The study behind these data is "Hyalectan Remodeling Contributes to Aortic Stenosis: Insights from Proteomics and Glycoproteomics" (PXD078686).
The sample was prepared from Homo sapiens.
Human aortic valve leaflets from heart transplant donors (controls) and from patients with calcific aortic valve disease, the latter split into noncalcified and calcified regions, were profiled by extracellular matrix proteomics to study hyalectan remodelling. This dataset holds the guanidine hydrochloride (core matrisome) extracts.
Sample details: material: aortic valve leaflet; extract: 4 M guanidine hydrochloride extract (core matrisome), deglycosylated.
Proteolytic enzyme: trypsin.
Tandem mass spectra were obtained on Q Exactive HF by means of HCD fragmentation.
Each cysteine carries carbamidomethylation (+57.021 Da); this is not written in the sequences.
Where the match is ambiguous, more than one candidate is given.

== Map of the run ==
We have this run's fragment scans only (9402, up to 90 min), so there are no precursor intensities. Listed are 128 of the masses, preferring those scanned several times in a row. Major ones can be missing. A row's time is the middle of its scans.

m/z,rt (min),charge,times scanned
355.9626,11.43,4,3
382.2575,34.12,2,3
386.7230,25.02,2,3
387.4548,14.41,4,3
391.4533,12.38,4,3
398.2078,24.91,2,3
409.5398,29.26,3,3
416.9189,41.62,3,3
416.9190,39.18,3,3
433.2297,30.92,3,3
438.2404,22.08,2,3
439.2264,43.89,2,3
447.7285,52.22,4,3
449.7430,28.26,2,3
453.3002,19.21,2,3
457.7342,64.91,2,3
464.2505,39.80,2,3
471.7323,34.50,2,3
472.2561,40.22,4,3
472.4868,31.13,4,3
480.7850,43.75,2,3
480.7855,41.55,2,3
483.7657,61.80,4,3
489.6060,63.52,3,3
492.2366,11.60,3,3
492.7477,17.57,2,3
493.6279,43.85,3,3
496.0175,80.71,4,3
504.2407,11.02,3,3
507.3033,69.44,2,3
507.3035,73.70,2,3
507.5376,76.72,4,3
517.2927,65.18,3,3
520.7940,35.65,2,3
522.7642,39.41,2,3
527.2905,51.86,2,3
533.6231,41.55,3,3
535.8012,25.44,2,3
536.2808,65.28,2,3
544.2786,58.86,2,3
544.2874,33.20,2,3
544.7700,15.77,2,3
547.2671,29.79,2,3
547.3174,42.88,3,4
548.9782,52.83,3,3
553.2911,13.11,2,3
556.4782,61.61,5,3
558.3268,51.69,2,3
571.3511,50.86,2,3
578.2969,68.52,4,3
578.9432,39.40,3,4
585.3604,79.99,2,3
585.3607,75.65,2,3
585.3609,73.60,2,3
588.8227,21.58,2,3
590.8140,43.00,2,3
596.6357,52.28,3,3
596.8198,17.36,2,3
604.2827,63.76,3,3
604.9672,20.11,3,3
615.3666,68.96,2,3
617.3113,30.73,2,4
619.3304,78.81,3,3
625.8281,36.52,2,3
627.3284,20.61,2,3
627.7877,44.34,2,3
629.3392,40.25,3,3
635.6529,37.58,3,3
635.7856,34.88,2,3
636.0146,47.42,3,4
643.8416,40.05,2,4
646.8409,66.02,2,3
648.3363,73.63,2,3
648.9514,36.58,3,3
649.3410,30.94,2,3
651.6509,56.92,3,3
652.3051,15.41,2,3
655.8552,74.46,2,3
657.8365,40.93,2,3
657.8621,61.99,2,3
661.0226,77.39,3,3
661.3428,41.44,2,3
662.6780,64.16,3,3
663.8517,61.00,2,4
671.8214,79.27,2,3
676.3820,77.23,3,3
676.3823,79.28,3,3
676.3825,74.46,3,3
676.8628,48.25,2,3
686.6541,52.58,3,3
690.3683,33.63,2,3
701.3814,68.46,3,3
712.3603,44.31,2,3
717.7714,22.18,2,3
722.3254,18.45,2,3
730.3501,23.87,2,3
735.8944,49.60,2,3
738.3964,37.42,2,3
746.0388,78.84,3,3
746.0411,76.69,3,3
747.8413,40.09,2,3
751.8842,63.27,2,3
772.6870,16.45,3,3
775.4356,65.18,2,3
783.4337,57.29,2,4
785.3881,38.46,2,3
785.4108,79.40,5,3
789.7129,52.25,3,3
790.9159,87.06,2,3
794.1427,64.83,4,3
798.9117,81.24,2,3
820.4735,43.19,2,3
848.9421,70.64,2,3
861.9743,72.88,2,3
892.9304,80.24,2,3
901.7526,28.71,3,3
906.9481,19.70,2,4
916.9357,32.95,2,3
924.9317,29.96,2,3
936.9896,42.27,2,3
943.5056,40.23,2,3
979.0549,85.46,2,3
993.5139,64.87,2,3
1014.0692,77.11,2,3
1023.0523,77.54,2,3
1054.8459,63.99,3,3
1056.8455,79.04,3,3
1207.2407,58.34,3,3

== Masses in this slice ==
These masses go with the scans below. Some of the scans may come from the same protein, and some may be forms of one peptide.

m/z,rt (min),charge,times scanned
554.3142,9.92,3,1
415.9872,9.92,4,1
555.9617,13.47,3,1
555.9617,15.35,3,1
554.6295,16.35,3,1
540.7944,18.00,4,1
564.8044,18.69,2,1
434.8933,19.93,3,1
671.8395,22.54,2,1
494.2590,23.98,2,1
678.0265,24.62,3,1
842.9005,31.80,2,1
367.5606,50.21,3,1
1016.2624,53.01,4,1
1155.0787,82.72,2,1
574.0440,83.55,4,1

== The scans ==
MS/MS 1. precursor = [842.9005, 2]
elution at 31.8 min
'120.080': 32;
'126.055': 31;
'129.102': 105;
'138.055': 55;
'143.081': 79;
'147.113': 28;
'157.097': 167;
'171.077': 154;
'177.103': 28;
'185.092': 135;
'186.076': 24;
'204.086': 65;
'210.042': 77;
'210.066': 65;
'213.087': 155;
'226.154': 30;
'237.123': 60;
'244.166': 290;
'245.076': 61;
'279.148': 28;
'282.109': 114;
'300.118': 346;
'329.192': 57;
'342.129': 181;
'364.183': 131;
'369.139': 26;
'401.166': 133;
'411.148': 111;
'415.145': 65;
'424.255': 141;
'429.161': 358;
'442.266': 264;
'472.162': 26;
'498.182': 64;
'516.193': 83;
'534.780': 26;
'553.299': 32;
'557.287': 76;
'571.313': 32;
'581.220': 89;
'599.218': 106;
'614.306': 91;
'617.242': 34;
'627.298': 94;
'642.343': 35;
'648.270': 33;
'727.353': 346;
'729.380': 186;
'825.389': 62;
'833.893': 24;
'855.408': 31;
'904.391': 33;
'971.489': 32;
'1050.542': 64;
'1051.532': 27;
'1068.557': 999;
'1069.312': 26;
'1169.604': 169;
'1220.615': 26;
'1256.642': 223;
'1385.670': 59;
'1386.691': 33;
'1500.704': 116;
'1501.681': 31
Peaks accounted for: 129.102 = y1-H2O+ | 147.113 = y1+ | 157.097 = a2+ | 185.092 = b2+ | 213.087 = int(PD) | 226.154 = y2-H2O+ | 244.166 = y2+ | 245.076 = int(DE) | 282.109 = b3-H2O+ | 300.118 = b3+ | 342.129 = int(PDE) | 401.166 = a4+ | 411.148 = b4-H2O+ | 424.255 = y4-H2O+ | 429.161 = b4+ | 442.266 = y4+ | 498.182 = b5-H2O+ | 516.193 = b5+ | 534.780 = y10++ | 553.299 = y5-H2O+ | 571.313 = y5+ | 617.242 = b6+ | 627.298 = int(PELSAE) | 642.343 = y6+ | 729.380 = y7+ | 833.893 = precursor-H2O++ | 1050.542 = y10-H2O+ | 1051.532 = y10-NH3+ | 1068.557 = y10+ | 1169.604 = y11+ | 1256.642 = y12+ | 1385.670 = y13+ | 1500.704 = y14+
Likeliest peptide: SPDESTPELSAEPTPK
Assignment confidence: 0.99
Protein: Proteoglycan 4 (PRG4, Q92954)

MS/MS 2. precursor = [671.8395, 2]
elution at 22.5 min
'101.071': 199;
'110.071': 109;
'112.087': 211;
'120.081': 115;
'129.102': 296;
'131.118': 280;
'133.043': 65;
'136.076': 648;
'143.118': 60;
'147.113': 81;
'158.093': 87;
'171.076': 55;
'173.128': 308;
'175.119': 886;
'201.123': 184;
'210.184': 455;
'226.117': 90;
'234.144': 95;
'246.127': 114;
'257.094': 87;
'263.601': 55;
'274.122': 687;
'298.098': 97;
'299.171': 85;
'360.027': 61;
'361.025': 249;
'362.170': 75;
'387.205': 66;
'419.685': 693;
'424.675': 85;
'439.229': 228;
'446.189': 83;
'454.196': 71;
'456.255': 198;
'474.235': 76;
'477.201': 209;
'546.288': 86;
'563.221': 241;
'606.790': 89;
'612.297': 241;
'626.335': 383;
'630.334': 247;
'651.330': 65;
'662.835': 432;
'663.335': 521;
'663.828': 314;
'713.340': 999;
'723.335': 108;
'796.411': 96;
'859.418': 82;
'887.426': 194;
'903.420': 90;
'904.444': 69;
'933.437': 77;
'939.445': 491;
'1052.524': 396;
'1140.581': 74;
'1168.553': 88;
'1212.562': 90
Peaks accounted for: 112.087 = imm(R-NH3) | 133.043 = imm(C(cam)) | 158.093 = y1-NH3+ | 173.128 = int(LS-CO) | 175.119 = y1+ | 201.123 = int(LS) | 246.127 = a2+ | 274.122 = b2+ | 387.205 = b3+ | 439.229 = y4-NH3+ | 456.255 = y4+ | 474.235 = b4+ | 606.790 = y10-NH3++ | 630.334 = b5+ | 662.835 = precursor-H2O++ | 663.335 = precursor-NH3++ | 713.340 = y6+ | 887.426 = b7+ | 939.445 = y8-NH3+ | 1052.524 = y9-NH3+ | 1168.553 = b10+ | 1212.562 = y10-NH3+
Likeliest peptide: LCLSRPCPPSR
Assignment confidence: 0.99
Protein: CCN family member 5 (CCN5, O76076)

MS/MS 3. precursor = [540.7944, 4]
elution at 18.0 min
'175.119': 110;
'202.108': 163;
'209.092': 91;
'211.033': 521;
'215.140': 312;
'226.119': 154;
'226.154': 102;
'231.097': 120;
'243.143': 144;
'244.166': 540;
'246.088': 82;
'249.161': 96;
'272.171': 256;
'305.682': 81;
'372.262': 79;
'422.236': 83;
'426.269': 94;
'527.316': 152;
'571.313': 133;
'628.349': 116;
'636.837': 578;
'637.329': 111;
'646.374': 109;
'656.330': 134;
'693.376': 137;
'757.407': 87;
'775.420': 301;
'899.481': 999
Peaks accounted for: 215.140 = int(TI) | 226.154 = y2-H2O+ | 231.097 = int(TE) | 243.143 = int(NK) | 244.166 = y2+ | 372.262 = y3+ | 426.269 = b4-H2O+ | 527.316 = b5-H2O+ | 571.313 = y10++ | 636.837 = y11++ | 646.374 = b6+ | 693.376 = y12++ | 757.407 = b7-H2O+ | 775.420 = b7+ | 899.481 = y8+
Likeliest peptide: KTITTTEIMNKPEETAKPK
Assignment confidence: 0.90
Protein: Proteoglycan 4 (PRG4, Q92954)

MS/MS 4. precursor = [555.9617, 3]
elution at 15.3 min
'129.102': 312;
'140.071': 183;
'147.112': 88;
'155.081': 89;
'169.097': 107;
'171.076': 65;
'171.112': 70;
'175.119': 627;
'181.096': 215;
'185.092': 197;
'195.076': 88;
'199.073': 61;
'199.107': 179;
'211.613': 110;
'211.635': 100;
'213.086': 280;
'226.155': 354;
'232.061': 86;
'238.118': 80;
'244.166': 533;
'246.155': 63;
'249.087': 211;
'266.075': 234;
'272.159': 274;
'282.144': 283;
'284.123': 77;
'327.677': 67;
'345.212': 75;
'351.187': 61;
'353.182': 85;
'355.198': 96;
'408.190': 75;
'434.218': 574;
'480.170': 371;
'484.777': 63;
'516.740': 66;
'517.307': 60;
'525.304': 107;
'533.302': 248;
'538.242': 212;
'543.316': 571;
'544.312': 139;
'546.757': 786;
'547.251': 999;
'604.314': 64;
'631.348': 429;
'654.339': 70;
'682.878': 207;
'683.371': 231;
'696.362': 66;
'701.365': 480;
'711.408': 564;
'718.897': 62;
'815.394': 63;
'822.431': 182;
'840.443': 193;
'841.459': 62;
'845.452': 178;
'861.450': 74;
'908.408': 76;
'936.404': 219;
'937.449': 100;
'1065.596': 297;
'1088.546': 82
Peaks accounted for: 129.102 = y1-H2O+ | 147.112 = y1+ | 213.086 = b2-H2O+ | 226.155 = y2-H2O+ | 244.166 = y2+ | 272.159 = y5++ | 284.123 = b3-H2O+ | 345.212 = y3+ | 355.198 = int(PKE) | 484.777 = y9++ | 525.304 = y5-H2O+ | 533.302 = y10++ | 543.316 = y5+ | 682.878 = y13++ | 711.408 = y7+ | 822.431 = y8-H2O+ | 840.443 = y8+ | 937.449 = b9-H2O+ | 1065.596 = y10+
Likeliest peptide: ETAPTTPKEPAPTTPK
Assignment confidence: 0.99
Protein: Proteoglycan 4 (PRG4, Q92954)

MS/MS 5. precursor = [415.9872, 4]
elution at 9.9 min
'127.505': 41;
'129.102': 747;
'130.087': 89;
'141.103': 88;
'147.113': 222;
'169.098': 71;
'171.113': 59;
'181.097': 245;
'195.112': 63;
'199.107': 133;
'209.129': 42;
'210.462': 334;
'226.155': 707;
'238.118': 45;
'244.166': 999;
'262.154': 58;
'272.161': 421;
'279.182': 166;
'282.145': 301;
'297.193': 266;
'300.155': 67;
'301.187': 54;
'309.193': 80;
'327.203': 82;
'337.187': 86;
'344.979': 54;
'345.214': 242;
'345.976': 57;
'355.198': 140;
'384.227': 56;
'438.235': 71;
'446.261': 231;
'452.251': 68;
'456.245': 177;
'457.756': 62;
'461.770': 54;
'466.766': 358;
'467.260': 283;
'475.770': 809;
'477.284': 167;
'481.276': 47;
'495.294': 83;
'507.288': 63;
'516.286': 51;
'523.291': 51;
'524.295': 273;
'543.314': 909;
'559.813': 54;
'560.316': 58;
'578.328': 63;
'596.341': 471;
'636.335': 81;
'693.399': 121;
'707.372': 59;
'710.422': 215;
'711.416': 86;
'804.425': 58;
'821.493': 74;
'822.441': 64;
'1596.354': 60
Peaks accounted for: 129.102 = y1-H2O+ | 130.087 = y1-NH3+ | 141.103 = int(PA-CO) | 147.113 = y1+ | 169.098 = int(PA) | 171.113 = int(PT-CO) | 181.097 = int(PT-H2O) | 199.107 = int(PT) | 209.129 = b2-NH3+ | 226.155 = b2+ | 244.166 = y2+ | 272.161 = y5++ | 279.182 = b3-H2O+ | 282.145 = int(PTT-H2O) | 297.193 = b3+ | 300.155 = int(PTT) | 327.203 = y3-H2O+ | 337.187 = int(PKE-H2O) | 345.214 = y3+ | 355.198 = int(PKE) | 446.261 = y4+ | 452.251 = int(PKEP) | 456.245 = int(TPKE) | 466.766 = b9-H2O++ | 467.260 = b9-NH3++ | 475.770 = b9++ | 477.284 = b5-H2O+ | 495.294 = b5+ | 523.291 = int(PKEPA) | 524.295 = b10++ | 543.314 = y5+ | 559.813 = b11++ | 560.316 = b11++ isotope | 578.328 = b6-H2O+ | 596.341 = b6+ | 693.399 = b7+ | 821.493 = b8+ | 822.441 = y8-H2O+
Likeliest peptide: KPAPTTPKEPAPTTPK
Assignment confidence: 0.98
Protein: Proteoglycan 4 (PRG4, Q92954)

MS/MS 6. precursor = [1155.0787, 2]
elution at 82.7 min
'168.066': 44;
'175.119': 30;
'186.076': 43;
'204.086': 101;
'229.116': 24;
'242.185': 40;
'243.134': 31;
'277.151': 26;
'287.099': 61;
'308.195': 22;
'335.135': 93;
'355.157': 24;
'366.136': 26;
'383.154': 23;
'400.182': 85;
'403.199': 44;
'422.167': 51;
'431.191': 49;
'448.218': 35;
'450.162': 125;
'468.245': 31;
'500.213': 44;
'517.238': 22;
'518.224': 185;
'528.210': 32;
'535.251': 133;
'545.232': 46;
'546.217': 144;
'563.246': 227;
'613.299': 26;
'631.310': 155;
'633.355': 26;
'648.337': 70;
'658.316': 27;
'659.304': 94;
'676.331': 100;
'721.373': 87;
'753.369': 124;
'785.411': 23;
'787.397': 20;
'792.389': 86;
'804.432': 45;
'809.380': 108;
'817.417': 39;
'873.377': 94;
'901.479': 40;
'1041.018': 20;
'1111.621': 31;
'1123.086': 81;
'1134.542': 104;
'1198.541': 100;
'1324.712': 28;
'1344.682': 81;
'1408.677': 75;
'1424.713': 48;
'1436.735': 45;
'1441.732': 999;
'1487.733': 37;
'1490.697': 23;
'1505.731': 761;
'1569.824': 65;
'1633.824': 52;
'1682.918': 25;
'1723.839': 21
Peaks accounted for: 175.119 = y1+ | 229.116 = b2+ | 287.099 = int(DGN) | 308.195 = int(PPI) | 335.135 = int(GNY) | 383.154 = b4-NH3+ | 400.182 = b4+ | 448.218 = int(GNYL) | 450.162 = int(DGNY) | 535.251 = a5+ | 545.232 = b5-H2O+ | 546.217 = b5-NH3+ | 563.246 = b5+ | 648.337 = a6+ | 658.316 = b6-H2O+ | 659.304 = b6-NH3+ | 676.331 = b6+ | 721.373 = y12-CH4SO++ | 753.369 = y12++ | 787.397 = b7-NH3+ | 804.432 = b7+ | 809.380 = y6-CH4SO+ | 817.417 = y13++ | 873.377 = y6+ | 901.479 = b8+ | 1041.018 = y17++ | 1111.621 = b10+ | 1123.086 = precursor-CH4SO++ | 1134.542 = y9-CH4SO+ | 1198.541 = y9+ | 1344.682 = y11-CH4SO+ | 1408.677 = y11+ | 1441.732 = y12-CH4SO+ | 1487.733 = y12-H2O+ | 1505.731 = y12+ | 1569.824 = y13-CH4SO+ | 1633.824 = y13+ | 1682.918 = y14-CH4SO+
Likeliest peptide: LDGNYLKPPIPLDLMM[Oxidation]CFR
Assignment confidence: 0.55
Not ruled out: LDGNYLKPPIPLDLM[Oxidation]MCFR (0.45)
Protein: Prolargin (PRELP, P51888)

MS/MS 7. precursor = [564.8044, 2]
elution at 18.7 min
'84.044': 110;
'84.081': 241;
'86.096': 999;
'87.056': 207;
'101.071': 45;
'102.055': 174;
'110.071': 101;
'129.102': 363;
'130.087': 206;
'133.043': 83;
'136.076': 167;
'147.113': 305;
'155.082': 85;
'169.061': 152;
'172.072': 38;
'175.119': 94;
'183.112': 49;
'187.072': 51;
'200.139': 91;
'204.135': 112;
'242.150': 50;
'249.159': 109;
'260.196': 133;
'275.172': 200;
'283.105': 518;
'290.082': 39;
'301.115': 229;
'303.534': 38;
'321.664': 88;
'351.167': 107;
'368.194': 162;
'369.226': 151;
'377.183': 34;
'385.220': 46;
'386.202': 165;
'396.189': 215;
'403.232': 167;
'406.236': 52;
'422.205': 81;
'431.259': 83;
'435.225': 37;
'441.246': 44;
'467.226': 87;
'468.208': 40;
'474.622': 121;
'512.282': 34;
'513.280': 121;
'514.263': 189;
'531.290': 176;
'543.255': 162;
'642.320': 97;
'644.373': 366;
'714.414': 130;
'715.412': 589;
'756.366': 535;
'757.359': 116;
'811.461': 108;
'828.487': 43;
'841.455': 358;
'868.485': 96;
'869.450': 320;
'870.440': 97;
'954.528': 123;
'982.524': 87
Peaks accounted for: 84.044 = imm(E-H2O) | 84.081 = imm(K-NH3) | 86.096 = imm(L/I) | 87.056 = imm(N) | 101.071 = imm(Q) | 102.055 = a1+ | 129.102 = y1-H2O+ | 130.087 = y1-NH3+ | 147.113 = y1+ | 169.061 = b2-H2O+ | 172.072 = int(GN) | 187.072 = b2+ | 204.135 = y2+ | 242.150 = int(IQ) | 275.172 = y3+ | 283.105 = b3-H2O+ | 301.115 = b3+ | 385.220 = y4-H2O+ | 386.202 = y4-NH3+ | 396.189 = b4-H2O+ | 403.232 = y4+ | 406.236 = y8-NH3++ | 441.246 = int(AIQQ) | 467.226 = b5-H2O+ | 468.208 = b5-NH3+ | 514.263 = y5-NH3+ | 531.290 = y5+ | 644.373 = y6+ | 715.412 = y7+
Likeliest peptide: EGNLAIQQAGK
Assignment confidence: 0.99
Protein: Procollagen C-endopeptidase enhancer 2 (PCOLCE2, Q9UKZ9)

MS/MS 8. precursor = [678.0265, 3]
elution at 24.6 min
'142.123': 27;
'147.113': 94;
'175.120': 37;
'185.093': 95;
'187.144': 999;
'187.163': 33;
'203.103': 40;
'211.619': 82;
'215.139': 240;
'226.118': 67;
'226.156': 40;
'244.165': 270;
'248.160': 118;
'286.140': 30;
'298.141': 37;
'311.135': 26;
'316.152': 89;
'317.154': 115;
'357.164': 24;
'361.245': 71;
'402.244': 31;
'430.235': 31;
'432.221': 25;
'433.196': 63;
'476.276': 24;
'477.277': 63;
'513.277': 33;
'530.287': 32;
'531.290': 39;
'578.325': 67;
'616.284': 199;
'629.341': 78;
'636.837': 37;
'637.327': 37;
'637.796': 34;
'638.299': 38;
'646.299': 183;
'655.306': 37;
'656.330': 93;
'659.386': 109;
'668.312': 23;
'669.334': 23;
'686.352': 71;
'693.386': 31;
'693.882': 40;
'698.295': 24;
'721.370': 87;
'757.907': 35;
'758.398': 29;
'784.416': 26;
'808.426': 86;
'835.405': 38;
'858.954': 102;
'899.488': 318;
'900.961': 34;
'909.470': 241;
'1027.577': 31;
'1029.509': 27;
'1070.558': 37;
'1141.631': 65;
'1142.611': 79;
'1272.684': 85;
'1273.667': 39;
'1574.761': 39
Relative to scan 3, the neutral mass is about 128.09 Da lighter. Recurring here: scan 3's y2+, y8+, y11++ and y12++.
Peaks accounted for: 147.113 = y1+ | 185.093 = int(TT-H2O) | 187.144 = a2+ | 203.103 = int(TT) | 215.139 = b2+ | 226.156 = y2-H2O+ | 244.165 = y2+ | 430.235 = int(ETAK) | 433.196 = int(TTTE) | 636.837 = y11++ | 656.330 = int(PEETAK) | 693.386 = y12++ | 693.882 = y12++ isotope | 757.907 = y13++ | 784.416 = y7-H2O+ | 808.426 = y14++ | 858.954 = y15++ | 899.488 = y8+ | 900.961 = y16-NH3++ | 909.470 = y16++ | 1027.577 = y9+ | 1141.631 = y10+ | 1272.684 = y11+
Likeliest peptide: TITTTEIMNKPEETAKPK
Assignment confidence: 0.99
Protein: Proteoglycan 4 (PRG4, Q92954)

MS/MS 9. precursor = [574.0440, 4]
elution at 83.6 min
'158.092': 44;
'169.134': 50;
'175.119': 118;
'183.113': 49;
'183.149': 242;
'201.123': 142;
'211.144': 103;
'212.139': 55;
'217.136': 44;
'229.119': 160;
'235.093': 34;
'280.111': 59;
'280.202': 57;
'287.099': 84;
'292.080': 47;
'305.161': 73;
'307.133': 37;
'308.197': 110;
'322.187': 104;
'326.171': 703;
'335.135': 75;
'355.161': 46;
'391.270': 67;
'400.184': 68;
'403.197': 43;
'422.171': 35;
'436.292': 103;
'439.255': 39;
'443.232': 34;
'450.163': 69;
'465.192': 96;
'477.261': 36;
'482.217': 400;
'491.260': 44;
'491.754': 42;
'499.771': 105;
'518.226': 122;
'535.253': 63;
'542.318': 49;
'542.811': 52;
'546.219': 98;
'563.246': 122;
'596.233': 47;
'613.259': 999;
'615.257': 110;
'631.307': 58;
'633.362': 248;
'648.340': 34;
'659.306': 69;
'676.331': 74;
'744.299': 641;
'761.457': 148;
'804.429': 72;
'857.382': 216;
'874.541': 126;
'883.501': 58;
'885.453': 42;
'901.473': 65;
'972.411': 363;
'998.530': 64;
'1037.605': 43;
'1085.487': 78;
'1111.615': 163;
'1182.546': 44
Peaks accounted for: 158.092 = y1-NH3+ | 175.119 = y1+ | 183.149 = int(PI-CO) | 201.123 = a2+ | 211.144 = int(PI) | 229.119 = b2+ | 287.099 = int(DGN) | 292.080 = int(MC) | 305.161 = y2-NH3+ | 307.133 = y4++ | 308.197 = int(PPI) | 322.187 = y2+ | 326.171 = int(PLD) | 335.135 = int(GNY) | 400.184 = b4+ | 436.292 = int(LKPP) | 439.255 = int(IPLD) | 450.163 = int(DGNY) | 465.192 = y3-NH3+ | 482.217 = y3+ | 491.260 = b9-NH3++ | 499.771 = b9++ | 535.253 = a5+ | 546.219 = b5-NH3+ | 563.246 = b5+ | 596.233 = y4-NH3+ | 613.259 = y4+ | 633.362 = int(PPIPLD) | 648.340 = a6+ | 659.306 = b6-NH3+ | 676.331 = b6+ | 744.299 = y5+ | 804.429 = b7+ | 857.382 = y6+ | 901.473 = b8+ | 972.411 = y7+ | 998.530 = b9+ | 1085.487 = y8+ | 1111.615 = b10+ | 1182.546 = y9+
Likeliest peptide: LDGNYLKPPIPLDLMMCFR
Assignment confidence: 0.99
Protein: Prolargin (PRELP, P51888)

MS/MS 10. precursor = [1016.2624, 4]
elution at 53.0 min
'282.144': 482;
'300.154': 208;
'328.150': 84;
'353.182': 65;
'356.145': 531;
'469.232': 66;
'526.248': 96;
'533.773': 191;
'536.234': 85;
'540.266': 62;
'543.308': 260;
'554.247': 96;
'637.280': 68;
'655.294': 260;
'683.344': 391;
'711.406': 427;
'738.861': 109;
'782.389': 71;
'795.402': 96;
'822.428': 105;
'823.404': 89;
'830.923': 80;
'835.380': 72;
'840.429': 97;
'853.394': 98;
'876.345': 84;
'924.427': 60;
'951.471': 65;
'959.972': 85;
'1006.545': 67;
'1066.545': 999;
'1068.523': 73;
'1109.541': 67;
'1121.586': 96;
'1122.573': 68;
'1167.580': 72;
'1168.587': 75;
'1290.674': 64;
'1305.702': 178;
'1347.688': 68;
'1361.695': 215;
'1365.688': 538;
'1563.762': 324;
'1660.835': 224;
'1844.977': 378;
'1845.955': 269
Peaks accounted for: 282.144 = int(PTT-H2O) | 300.154 = int(PTT) | 328.150 = int(TPE) | 356.145 = int(PEE) | 526.248 = int(PTTPE) | 533.773 = y10++ | 540.266 = int(PEELA) | 543.308 = y5+ | 554.247 = int(PEEPT) | 655.294 = int(PTTPEE) | 683.344 = y13++ | 711.406 = y7+ | 782.389 = y15++ | 822.428 = y8-H2O+ | 823.404 = y8-NH3+ | 830.923 = b16++ | 951.471 = y9-H2O+ | 959.972 = y18++ | 1006.545 = b10+ | 1066.545 = y10+ | 1109.541 = y21++ | 1167.580 = y11+ | 1168.587 = y11+ isotope | 1305.702 = b13+ | 1347.688 = y13-H2O+ | 1365.688 = y13+ | 1563.762 = y15+ | 1660.835 = b16+ | 1844.977 = b18+
Likeliest peptide: LAPTTPEKPAPTTPEELAPTTPEEPTPTTPEEPAPTTPK
Assignment confidence: 0.90
Protein: Proteoglycan 4 (PRG4, Q92954)

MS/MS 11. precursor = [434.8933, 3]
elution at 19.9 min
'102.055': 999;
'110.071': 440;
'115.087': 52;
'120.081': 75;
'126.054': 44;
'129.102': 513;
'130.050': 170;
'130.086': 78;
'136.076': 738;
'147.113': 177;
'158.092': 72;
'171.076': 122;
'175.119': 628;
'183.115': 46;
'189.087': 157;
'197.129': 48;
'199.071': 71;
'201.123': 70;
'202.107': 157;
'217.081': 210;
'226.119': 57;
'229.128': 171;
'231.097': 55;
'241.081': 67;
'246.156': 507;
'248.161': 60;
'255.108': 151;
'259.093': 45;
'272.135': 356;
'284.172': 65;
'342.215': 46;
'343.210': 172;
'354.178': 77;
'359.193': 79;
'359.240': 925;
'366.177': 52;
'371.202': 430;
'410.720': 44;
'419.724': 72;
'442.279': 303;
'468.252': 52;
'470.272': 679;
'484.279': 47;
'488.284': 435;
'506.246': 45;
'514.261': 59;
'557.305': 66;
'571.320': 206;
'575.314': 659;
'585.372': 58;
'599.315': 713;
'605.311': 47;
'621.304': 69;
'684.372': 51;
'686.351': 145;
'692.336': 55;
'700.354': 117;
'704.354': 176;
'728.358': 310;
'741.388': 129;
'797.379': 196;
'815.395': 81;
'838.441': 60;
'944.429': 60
Peaks accounted for: 102.055 = imm(E) | 158.092 = y1-NH3+ | 175.119 = y1+ | 189.087 = int(ES-CO) | 199.071 = int(ES-H2O) | 217.081 = int(ES) | 229.128 = y2-NH3+ | 231.097 = int(EE-CO) | 241.081 = int(EE-H2O) | 246.156 = y2+ | 255.108 = b2-NH3+ | 259.093 = int(EE) | 272.135 = b2+ | 342.215 = y3-NH3+ | 343.210 = a3+ | 354.178 = b3-NH3+ | 359.240 = y3+ | 371.202 = b3+ | 442.279 = a4+ | 470.272 = b4+ | 488.284 = y4+ | 557.305 = y5-H2O+ | 571.320 = a5+ | 575.314 = y5+ | 599.315 = b5+ | 686.351 = y6-H2O+ | 704.354 = y6+ | 728.358 = b6+ | 797.379 = b7-H2O+ | 815.395 = b7+ | 944.429 = b8+
Likeliest peptide: DRVVEESELAR
Assignment confidence: 0.99
Protein: Complement component C9 (C9, P02748)

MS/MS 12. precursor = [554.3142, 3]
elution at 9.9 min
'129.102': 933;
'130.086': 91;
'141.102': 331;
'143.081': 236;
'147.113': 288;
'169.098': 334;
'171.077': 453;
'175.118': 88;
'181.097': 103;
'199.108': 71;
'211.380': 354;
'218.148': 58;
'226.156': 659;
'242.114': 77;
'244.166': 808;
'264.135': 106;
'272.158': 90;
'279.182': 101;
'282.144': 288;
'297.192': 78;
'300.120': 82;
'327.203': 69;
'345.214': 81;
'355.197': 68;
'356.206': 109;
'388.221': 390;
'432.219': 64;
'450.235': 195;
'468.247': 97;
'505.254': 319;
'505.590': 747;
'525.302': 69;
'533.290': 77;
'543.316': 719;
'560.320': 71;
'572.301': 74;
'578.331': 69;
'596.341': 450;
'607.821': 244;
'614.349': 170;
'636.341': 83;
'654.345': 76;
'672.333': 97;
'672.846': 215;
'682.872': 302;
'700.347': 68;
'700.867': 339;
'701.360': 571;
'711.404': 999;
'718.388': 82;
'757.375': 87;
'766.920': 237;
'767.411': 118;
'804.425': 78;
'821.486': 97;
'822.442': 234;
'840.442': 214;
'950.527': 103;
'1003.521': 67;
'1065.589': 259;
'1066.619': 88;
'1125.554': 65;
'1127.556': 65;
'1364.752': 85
Same neutral mass as scan 5, in a different charge state and at about the same time. Recurring here: scan 5's b3+, b6+, b8+, y1+, y2+, y3+, y5+ and y5++.
Peaks accounted for: 129.102 = y1-H2O+ | 130.086 = y1-NH3+ | 141.102 = int(PA-CO) | 147.113 = y1+ | 169.098 = int(PA) | 181.097 = int(PT-H2O) | 199.108 = int(PT) | 226.156 = b2+ | 244.166 = y2+ | 272.158 = y5++ | 279.182 = b3-H2O+ | 297.192 = b3+ | 327.203 = y3-H2O+ | 345.214 = y3+ | 355.197 = int(PKE) | 356.206 = y7++ | 468.247 = int(PAPTT) | 525.302 = y5-H2O+ | 533.290 = y10++ | 543.316 = y5+ | 578.331 = b6-H2O+ | 596.341 = b6+ | 614.349 = y6+ | 654.345 = int(PTTPKE) | 682.872 = y13++ | 700.867 = b14-NH3++ | 711.404 = y7+ | 718.388 = y14++ | 766.920 = y15++ | 821.486 = b8+ | 822.442 = y8-H2O+ | 840.442 = y8+ | 950.527 = b9+ | 1065.589 = y10+ | 1364.752 = y13+
Likeliest peptide: KPAPTTPKEPAPTTPK
Assignment confidence: 0.99
Protein: Proteoglycan 4 (PRG4, Q92954)

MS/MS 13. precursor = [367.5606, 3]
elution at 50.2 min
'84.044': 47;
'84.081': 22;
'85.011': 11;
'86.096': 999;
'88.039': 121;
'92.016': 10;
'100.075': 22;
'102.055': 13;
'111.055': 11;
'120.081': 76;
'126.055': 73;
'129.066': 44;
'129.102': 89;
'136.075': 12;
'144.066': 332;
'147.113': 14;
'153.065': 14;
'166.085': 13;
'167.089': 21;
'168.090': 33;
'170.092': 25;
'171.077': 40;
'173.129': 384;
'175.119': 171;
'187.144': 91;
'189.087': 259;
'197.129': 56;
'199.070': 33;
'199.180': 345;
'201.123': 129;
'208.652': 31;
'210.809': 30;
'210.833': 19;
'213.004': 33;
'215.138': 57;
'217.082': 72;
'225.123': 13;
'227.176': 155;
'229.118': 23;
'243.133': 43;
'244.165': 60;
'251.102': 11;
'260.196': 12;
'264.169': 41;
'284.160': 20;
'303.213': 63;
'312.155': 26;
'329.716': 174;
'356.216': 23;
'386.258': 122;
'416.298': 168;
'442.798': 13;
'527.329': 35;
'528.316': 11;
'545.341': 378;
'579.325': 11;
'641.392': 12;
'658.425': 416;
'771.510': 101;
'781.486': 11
Peaks accounted for: 84.044 = imm(E-H2O) | 84.081 = imm(K-NH3) | 86.096 = imm(L/I) | 102.055 = imm(E) | 129.102 = y1-H2O+ | 147.113 = y1+ | 173.129 = a2+ | 189.087 = int(SE-CO) | 199.070 = int(SE-H2O) | 199.180 = int(LL-CO) | 201.123 = b2+ | 208.652 = y3++ | 215.138 = int(EL-CO) | 217.082 = int(SE) | 225.123 = int(EL-H2O) | 227.176 = int(LL) | 243.133 = int(EL) | 260.196 = y2+ | 264.169 = y4-H2O++ | 312.155 = b3-H2O+ | 329.716 = y5++ | 356.216 = int(ELL) | 386.258 = y6++ | 416.298 = y3+ | 527.329 = y4-H2O+ | 528.316 = y4-NH3+ | 545.341 = y4+ | 641.392 = y5-NH3+ | 658.425 = y5+ | 771.510 = y6+
Likeliest peptide: ISELLERLK
Assignment confidence: 0.99
Protein: Midasin (MDN1, Q9NU22)

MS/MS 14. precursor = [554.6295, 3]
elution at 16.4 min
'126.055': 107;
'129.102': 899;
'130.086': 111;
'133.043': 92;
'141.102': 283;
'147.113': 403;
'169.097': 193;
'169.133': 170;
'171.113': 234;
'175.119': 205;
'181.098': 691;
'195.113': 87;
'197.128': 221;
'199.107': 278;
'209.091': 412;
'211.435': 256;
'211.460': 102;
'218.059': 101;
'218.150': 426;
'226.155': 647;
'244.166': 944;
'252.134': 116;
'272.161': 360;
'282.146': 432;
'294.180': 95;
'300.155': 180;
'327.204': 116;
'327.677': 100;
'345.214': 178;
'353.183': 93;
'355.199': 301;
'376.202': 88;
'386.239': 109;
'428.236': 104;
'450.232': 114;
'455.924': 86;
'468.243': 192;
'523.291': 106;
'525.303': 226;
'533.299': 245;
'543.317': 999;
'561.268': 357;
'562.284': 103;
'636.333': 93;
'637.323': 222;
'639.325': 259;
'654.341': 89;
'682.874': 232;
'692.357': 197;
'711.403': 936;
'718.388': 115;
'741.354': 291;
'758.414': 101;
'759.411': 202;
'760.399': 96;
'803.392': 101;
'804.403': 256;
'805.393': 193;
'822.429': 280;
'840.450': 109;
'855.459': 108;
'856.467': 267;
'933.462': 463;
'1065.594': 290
Peaks accounted for: 129.102 = y1-H2O+ | 130.086 = y1-NH3+ | 141.102 = int(PA-CO) | 147.113 = y1+ | 169.097 = int(PA) | 199.107 = a2+ | 209.091 = b2-H2O+ | 226.155 = y2-H2O+ | 244.166 = y2+ | 272.161 = y5++ | 282.146 = int(PTT-H2O) | 300.155 = int(PTT) | 327.204 = y3-H2O+ | 345.214 = y3+ | 355.199 = int(PKE) | 468.243 = int(PAPTT) | 523.291 = int(PKEPA) | 525.303 = y5-H2O+ | 533.299 = y10++ | 543.317 = y5+ | 654.341 = int(PTTPKE) | 682.874 = y13++ | 711.403 = y7+ | 718.388 = y14++ | 758.414 = y15-NH3++ | 822.429 = b8+ | 840.450 = y8+ | 933.462 = b9-H2O+ | 1065.594 = y10+
Likeliest peptide: EPAPTTPKEPAPTTPK
Assignment confidence: 0.99
Protein: Proteoglycan 4 (PRG4, Q92954)

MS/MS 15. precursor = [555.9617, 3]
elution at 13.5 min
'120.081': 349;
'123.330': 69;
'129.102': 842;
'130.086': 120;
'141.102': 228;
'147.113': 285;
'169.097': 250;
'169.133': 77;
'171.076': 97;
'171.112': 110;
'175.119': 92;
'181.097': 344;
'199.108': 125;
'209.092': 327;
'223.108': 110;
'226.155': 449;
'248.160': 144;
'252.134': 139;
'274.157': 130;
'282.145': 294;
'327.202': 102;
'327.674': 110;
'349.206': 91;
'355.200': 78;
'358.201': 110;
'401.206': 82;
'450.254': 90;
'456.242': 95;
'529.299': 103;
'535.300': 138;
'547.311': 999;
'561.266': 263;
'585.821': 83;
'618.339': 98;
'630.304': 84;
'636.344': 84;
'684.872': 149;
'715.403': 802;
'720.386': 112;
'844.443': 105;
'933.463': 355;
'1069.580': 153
Peaks accounted for: 129.102 = y1-H2O+ | 130.086 = y1-NH3+ | 141.102 = int(PA-CO) | 147.113 = y1+ | 169.097 = int(PA) | 199.108 = a2+ | 209.092 = b2-H2O+ | 226.155 = int(PK) | 248.160 = y2+ | 274.157 = y5++ | 327.202 = int(TPK) | 349.206 = y3+ | 355.200 = int(PKE) | 358.201 = y7++ | 450.254 = y4+ | 456.242 = int(TPKE) | 529.299 = y5-H2O+ | 535.300 = y10++ | 547.311 = y5+ | 585.821 = y11++ | 618.339 = y6+ | 636.344 = y12++ | 684.872 = y13++ | 715.403 = y7+ | 720.386 = y14++ | 844.443 = y8+ | 933.463 = b9-H2O+ | 1069.580 = y10+
Likeliest peptide: EPAPTTPKEPAPTTTK
Assignment confidence: 0.99
Protein: Proteoglycan 4 (PRG4, Q92954)

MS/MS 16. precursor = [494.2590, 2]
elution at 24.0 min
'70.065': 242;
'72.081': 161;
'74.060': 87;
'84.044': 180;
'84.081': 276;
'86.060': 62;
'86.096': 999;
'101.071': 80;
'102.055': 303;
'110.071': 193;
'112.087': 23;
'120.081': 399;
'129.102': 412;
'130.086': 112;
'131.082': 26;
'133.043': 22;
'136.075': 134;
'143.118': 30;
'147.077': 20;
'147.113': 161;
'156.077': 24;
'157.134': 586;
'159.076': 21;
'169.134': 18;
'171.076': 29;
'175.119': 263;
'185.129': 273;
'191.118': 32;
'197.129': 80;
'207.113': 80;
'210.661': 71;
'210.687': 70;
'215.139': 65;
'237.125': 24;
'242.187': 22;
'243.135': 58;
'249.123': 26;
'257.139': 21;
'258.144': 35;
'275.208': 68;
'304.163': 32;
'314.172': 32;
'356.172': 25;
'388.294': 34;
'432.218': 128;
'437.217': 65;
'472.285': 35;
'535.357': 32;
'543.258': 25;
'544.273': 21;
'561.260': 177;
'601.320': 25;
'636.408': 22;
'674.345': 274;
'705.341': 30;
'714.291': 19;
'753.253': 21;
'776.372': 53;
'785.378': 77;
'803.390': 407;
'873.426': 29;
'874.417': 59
Peaks accounted for: 84.044 = imm(E-H2O) | 86.096 = imm(L/I) | 101.071 = imm(Q) | 102.055 = imm(E) | 112.087 = imm(R-NH3) | 157.134 = a2+ | 175.119 = y1+ | 185.129 = b2+ | 215.139 = int(LE-CO) | 243.135 = int(LE) | 304.163 = y2+ | 314.172 = b3+ | 432.218 = y3+ | 543.258 = y4-H2O+ | 561.260 = y4+ | 674.345 = y5+ | 785.378 = y6-H2O+ | 803.390 = y6+
Likeliest peptide: ALELEQER
Assignment confidence: 0.99
Protein: Moesin (MSN, P26038)

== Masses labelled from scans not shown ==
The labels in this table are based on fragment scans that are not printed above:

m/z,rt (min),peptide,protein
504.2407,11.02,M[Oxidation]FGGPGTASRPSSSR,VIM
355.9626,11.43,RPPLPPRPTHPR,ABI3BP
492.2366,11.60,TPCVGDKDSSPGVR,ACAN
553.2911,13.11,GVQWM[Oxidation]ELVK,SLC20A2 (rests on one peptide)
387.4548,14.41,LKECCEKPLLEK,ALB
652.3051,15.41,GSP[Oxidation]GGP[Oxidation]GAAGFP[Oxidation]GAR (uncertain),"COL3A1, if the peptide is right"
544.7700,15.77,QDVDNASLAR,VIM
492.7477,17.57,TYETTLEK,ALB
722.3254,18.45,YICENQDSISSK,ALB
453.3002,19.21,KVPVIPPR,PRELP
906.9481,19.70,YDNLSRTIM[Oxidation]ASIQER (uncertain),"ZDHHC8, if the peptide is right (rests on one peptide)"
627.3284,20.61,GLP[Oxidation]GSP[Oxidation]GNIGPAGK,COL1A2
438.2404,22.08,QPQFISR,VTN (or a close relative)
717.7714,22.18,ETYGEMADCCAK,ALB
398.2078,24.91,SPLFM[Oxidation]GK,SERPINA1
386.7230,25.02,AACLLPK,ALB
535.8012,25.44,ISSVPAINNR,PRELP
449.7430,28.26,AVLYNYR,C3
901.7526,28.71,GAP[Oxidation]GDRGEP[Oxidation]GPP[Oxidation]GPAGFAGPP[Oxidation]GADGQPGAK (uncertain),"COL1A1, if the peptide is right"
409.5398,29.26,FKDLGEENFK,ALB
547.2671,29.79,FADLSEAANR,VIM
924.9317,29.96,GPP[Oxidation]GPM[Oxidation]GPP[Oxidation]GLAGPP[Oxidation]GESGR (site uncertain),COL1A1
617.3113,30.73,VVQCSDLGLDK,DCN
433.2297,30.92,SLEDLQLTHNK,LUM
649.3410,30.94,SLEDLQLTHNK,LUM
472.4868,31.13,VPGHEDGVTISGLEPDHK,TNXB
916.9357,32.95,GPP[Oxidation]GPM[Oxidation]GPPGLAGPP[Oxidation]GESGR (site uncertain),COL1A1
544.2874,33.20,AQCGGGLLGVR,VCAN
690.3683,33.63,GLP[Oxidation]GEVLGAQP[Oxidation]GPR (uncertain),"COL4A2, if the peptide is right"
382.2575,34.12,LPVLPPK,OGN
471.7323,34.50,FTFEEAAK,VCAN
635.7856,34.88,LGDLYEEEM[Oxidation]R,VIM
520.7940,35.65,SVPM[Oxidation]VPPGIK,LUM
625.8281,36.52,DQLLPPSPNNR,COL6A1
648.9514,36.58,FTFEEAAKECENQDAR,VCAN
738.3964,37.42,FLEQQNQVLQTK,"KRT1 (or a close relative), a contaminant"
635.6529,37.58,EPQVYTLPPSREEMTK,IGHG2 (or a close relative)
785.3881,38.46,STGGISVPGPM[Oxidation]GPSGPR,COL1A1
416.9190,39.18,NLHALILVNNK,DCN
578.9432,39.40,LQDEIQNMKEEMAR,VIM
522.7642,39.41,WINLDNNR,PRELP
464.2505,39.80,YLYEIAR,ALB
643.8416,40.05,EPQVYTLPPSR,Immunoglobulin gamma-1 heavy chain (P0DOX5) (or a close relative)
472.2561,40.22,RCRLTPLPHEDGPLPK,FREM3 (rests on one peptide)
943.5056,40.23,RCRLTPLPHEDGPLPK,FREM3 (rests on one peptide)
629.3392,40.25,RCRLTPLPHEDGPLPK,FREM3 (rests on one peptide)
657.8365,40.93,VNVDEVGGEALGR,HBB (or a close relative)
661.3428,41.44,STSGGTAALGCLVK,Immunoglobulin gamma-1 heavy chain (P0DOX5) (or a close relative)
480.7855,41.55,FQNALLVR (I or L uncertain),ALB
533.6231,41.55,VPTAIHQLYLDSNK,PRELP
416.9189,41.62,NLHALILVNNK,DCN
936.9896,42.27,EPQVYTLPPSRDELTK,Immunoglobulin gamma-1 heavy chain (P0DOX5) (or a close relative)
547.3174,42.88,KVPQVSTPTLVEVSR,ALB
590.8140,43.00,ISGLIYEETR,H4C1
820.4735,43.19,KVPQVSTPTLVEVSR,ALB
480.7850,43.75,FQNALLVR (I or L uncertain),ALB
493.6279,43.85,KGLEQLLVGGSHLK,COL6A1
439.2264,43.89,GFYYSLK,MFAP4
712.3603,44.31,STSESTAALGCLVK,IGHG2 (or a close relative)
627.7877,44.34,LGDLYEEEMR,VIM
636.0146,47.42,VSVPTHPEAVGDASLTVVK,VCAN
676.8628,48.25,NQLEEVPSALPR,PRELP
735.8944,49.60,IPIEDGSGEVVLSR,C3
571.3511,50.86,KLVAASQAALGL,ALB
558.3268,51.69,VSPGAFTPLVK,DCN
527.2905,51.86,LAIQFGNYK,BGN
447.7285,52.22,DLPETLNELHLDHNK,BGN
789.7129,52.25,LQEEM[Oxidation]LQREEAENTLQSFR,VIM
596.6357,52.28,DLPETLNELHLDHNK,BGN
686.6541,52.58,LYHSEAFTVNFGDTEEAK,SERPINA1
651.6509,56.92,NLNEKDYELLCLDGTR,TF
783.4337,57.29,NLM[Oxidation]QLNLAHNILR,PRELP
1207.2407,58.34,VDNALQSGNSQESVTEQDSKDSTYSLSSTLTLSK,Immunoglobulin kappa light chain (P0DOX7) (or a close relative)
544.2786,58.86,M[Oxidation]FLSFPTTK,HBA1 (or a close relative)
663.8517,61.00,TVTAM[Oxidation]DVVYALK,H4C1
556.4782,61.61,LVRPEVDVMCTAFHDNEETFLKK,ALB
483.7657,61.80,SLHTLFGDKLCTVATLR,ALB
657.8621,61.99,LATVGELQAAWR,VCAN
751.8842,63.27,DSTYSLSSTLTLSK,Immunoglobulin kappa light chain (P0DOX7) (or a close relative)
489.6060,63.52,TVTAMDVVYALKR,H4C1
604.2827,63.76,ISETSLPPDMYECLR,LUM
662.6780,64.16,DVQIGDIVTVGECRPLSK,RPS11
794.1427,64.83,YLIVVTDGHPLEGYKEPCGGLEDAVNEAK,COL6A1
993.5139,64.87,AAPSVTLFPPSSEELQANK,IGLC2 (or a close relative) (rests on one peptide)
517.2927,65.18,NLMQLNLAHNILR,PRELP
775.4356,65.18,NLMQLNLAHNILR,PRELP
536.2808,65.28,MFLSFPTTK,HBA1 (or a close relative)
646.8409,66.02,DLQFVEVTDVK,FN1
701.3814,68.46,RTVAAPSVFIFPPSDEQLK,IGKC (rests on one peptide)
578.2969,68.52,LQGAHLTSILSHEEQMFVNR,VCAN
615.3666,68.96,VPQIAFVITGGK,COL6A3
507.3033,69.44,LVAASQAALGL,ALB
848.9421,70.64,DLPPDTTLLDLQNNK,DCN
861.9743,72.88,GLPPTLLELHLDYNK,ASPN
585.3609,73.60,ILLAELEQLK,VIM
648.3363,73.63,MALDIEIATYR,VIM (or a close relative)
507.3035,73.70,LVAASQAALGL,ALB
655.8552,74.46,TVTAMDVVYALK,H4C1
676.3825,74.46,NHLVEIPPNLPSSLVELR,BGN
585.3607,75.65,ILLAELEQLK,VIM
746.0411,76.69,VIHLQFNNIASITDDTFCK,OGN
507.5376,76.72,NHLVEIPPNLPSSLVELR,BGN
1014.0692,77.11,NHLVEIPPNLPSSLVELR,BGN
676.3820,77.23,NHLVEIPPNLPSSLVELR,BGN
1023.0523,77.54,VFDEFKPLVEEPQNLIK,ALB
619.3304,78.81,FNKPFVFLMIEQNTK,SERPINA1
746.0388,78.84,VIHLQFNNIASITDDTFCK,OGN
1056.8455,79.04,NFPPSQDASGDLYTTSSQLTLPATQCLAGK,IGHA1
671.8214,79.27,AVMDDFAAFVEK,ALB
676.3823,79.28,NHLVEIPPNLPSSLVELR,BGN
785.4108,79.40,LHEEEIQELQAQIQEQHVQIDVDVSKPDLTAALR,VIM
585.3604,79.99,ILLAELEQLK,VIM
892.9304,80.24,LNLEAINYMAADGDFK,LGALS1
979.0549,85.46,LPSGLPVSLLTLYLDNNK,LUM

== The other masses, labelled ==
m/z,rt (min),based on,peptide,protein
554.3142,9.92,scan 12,KPAPTTPKEPAPTTPK,PRG4
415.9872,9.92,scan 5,KPAPTTPKEPAPTTPK,PRG4
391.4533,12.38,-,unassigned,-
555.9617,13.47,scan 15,EPAPTTPKEPAPTTTK,PRG4
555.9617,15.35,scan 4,ETAPTTPKEPAPTTPK,PRG4
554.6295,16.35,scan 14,EPAPTTPKEPAPTTPK,PRG4
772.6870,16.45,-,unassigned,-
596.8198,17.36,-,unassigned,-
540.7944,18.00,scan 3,KTITTTEIMNKPEETAKPK,PRG4
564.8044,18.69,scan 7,EGNLAIQQAGK,PCOLCE2
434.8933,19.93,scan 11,DRVVEESELAR,C9
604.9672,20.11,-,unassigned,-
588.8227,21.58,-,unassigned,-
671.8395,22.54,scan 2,LCLSRPCPPSR,CCN5
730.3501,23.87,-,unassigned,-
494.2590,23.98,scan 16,ALELEQER,MSN
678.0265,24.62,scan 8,TITTTEIMNKPEETAKPK,PRG4
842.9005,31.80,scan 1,SPDESTPELSAEPTPK,PRG4
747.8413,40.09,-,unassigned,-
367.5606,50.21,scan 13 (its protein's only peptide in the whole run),ISELLERLK,MDN1 (rests on one peptide)
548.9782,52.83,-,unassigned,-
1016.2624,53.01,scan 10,LAPTTPEKPAPTTPEELAPTTPEEPTPTTPEEPAPTTPK,PRG4
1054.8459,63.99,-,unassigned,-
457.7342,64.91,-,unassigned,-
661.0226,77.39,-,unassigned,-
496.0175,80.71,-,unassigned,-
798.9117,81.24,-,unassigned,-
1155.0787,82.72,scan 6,LDGNYLKPPIPLDLMM[Oxidation]CFR (site uncertain),PRELP
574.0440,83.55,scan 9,LDGNYLKPPIPLDLMMCFR,PRELP
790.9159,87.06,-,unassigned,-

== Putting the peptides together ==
- Scans 1, 3, 4, 5, 8, 10, 12, 14 and 15: 8 peptides of Proteoglycan 4 (PRG4, Q92954). These scans cover residues 403-418, 442-457, 559-574, 632-670, 825-840, 872-887 and 990-1008 of its 1404 residues.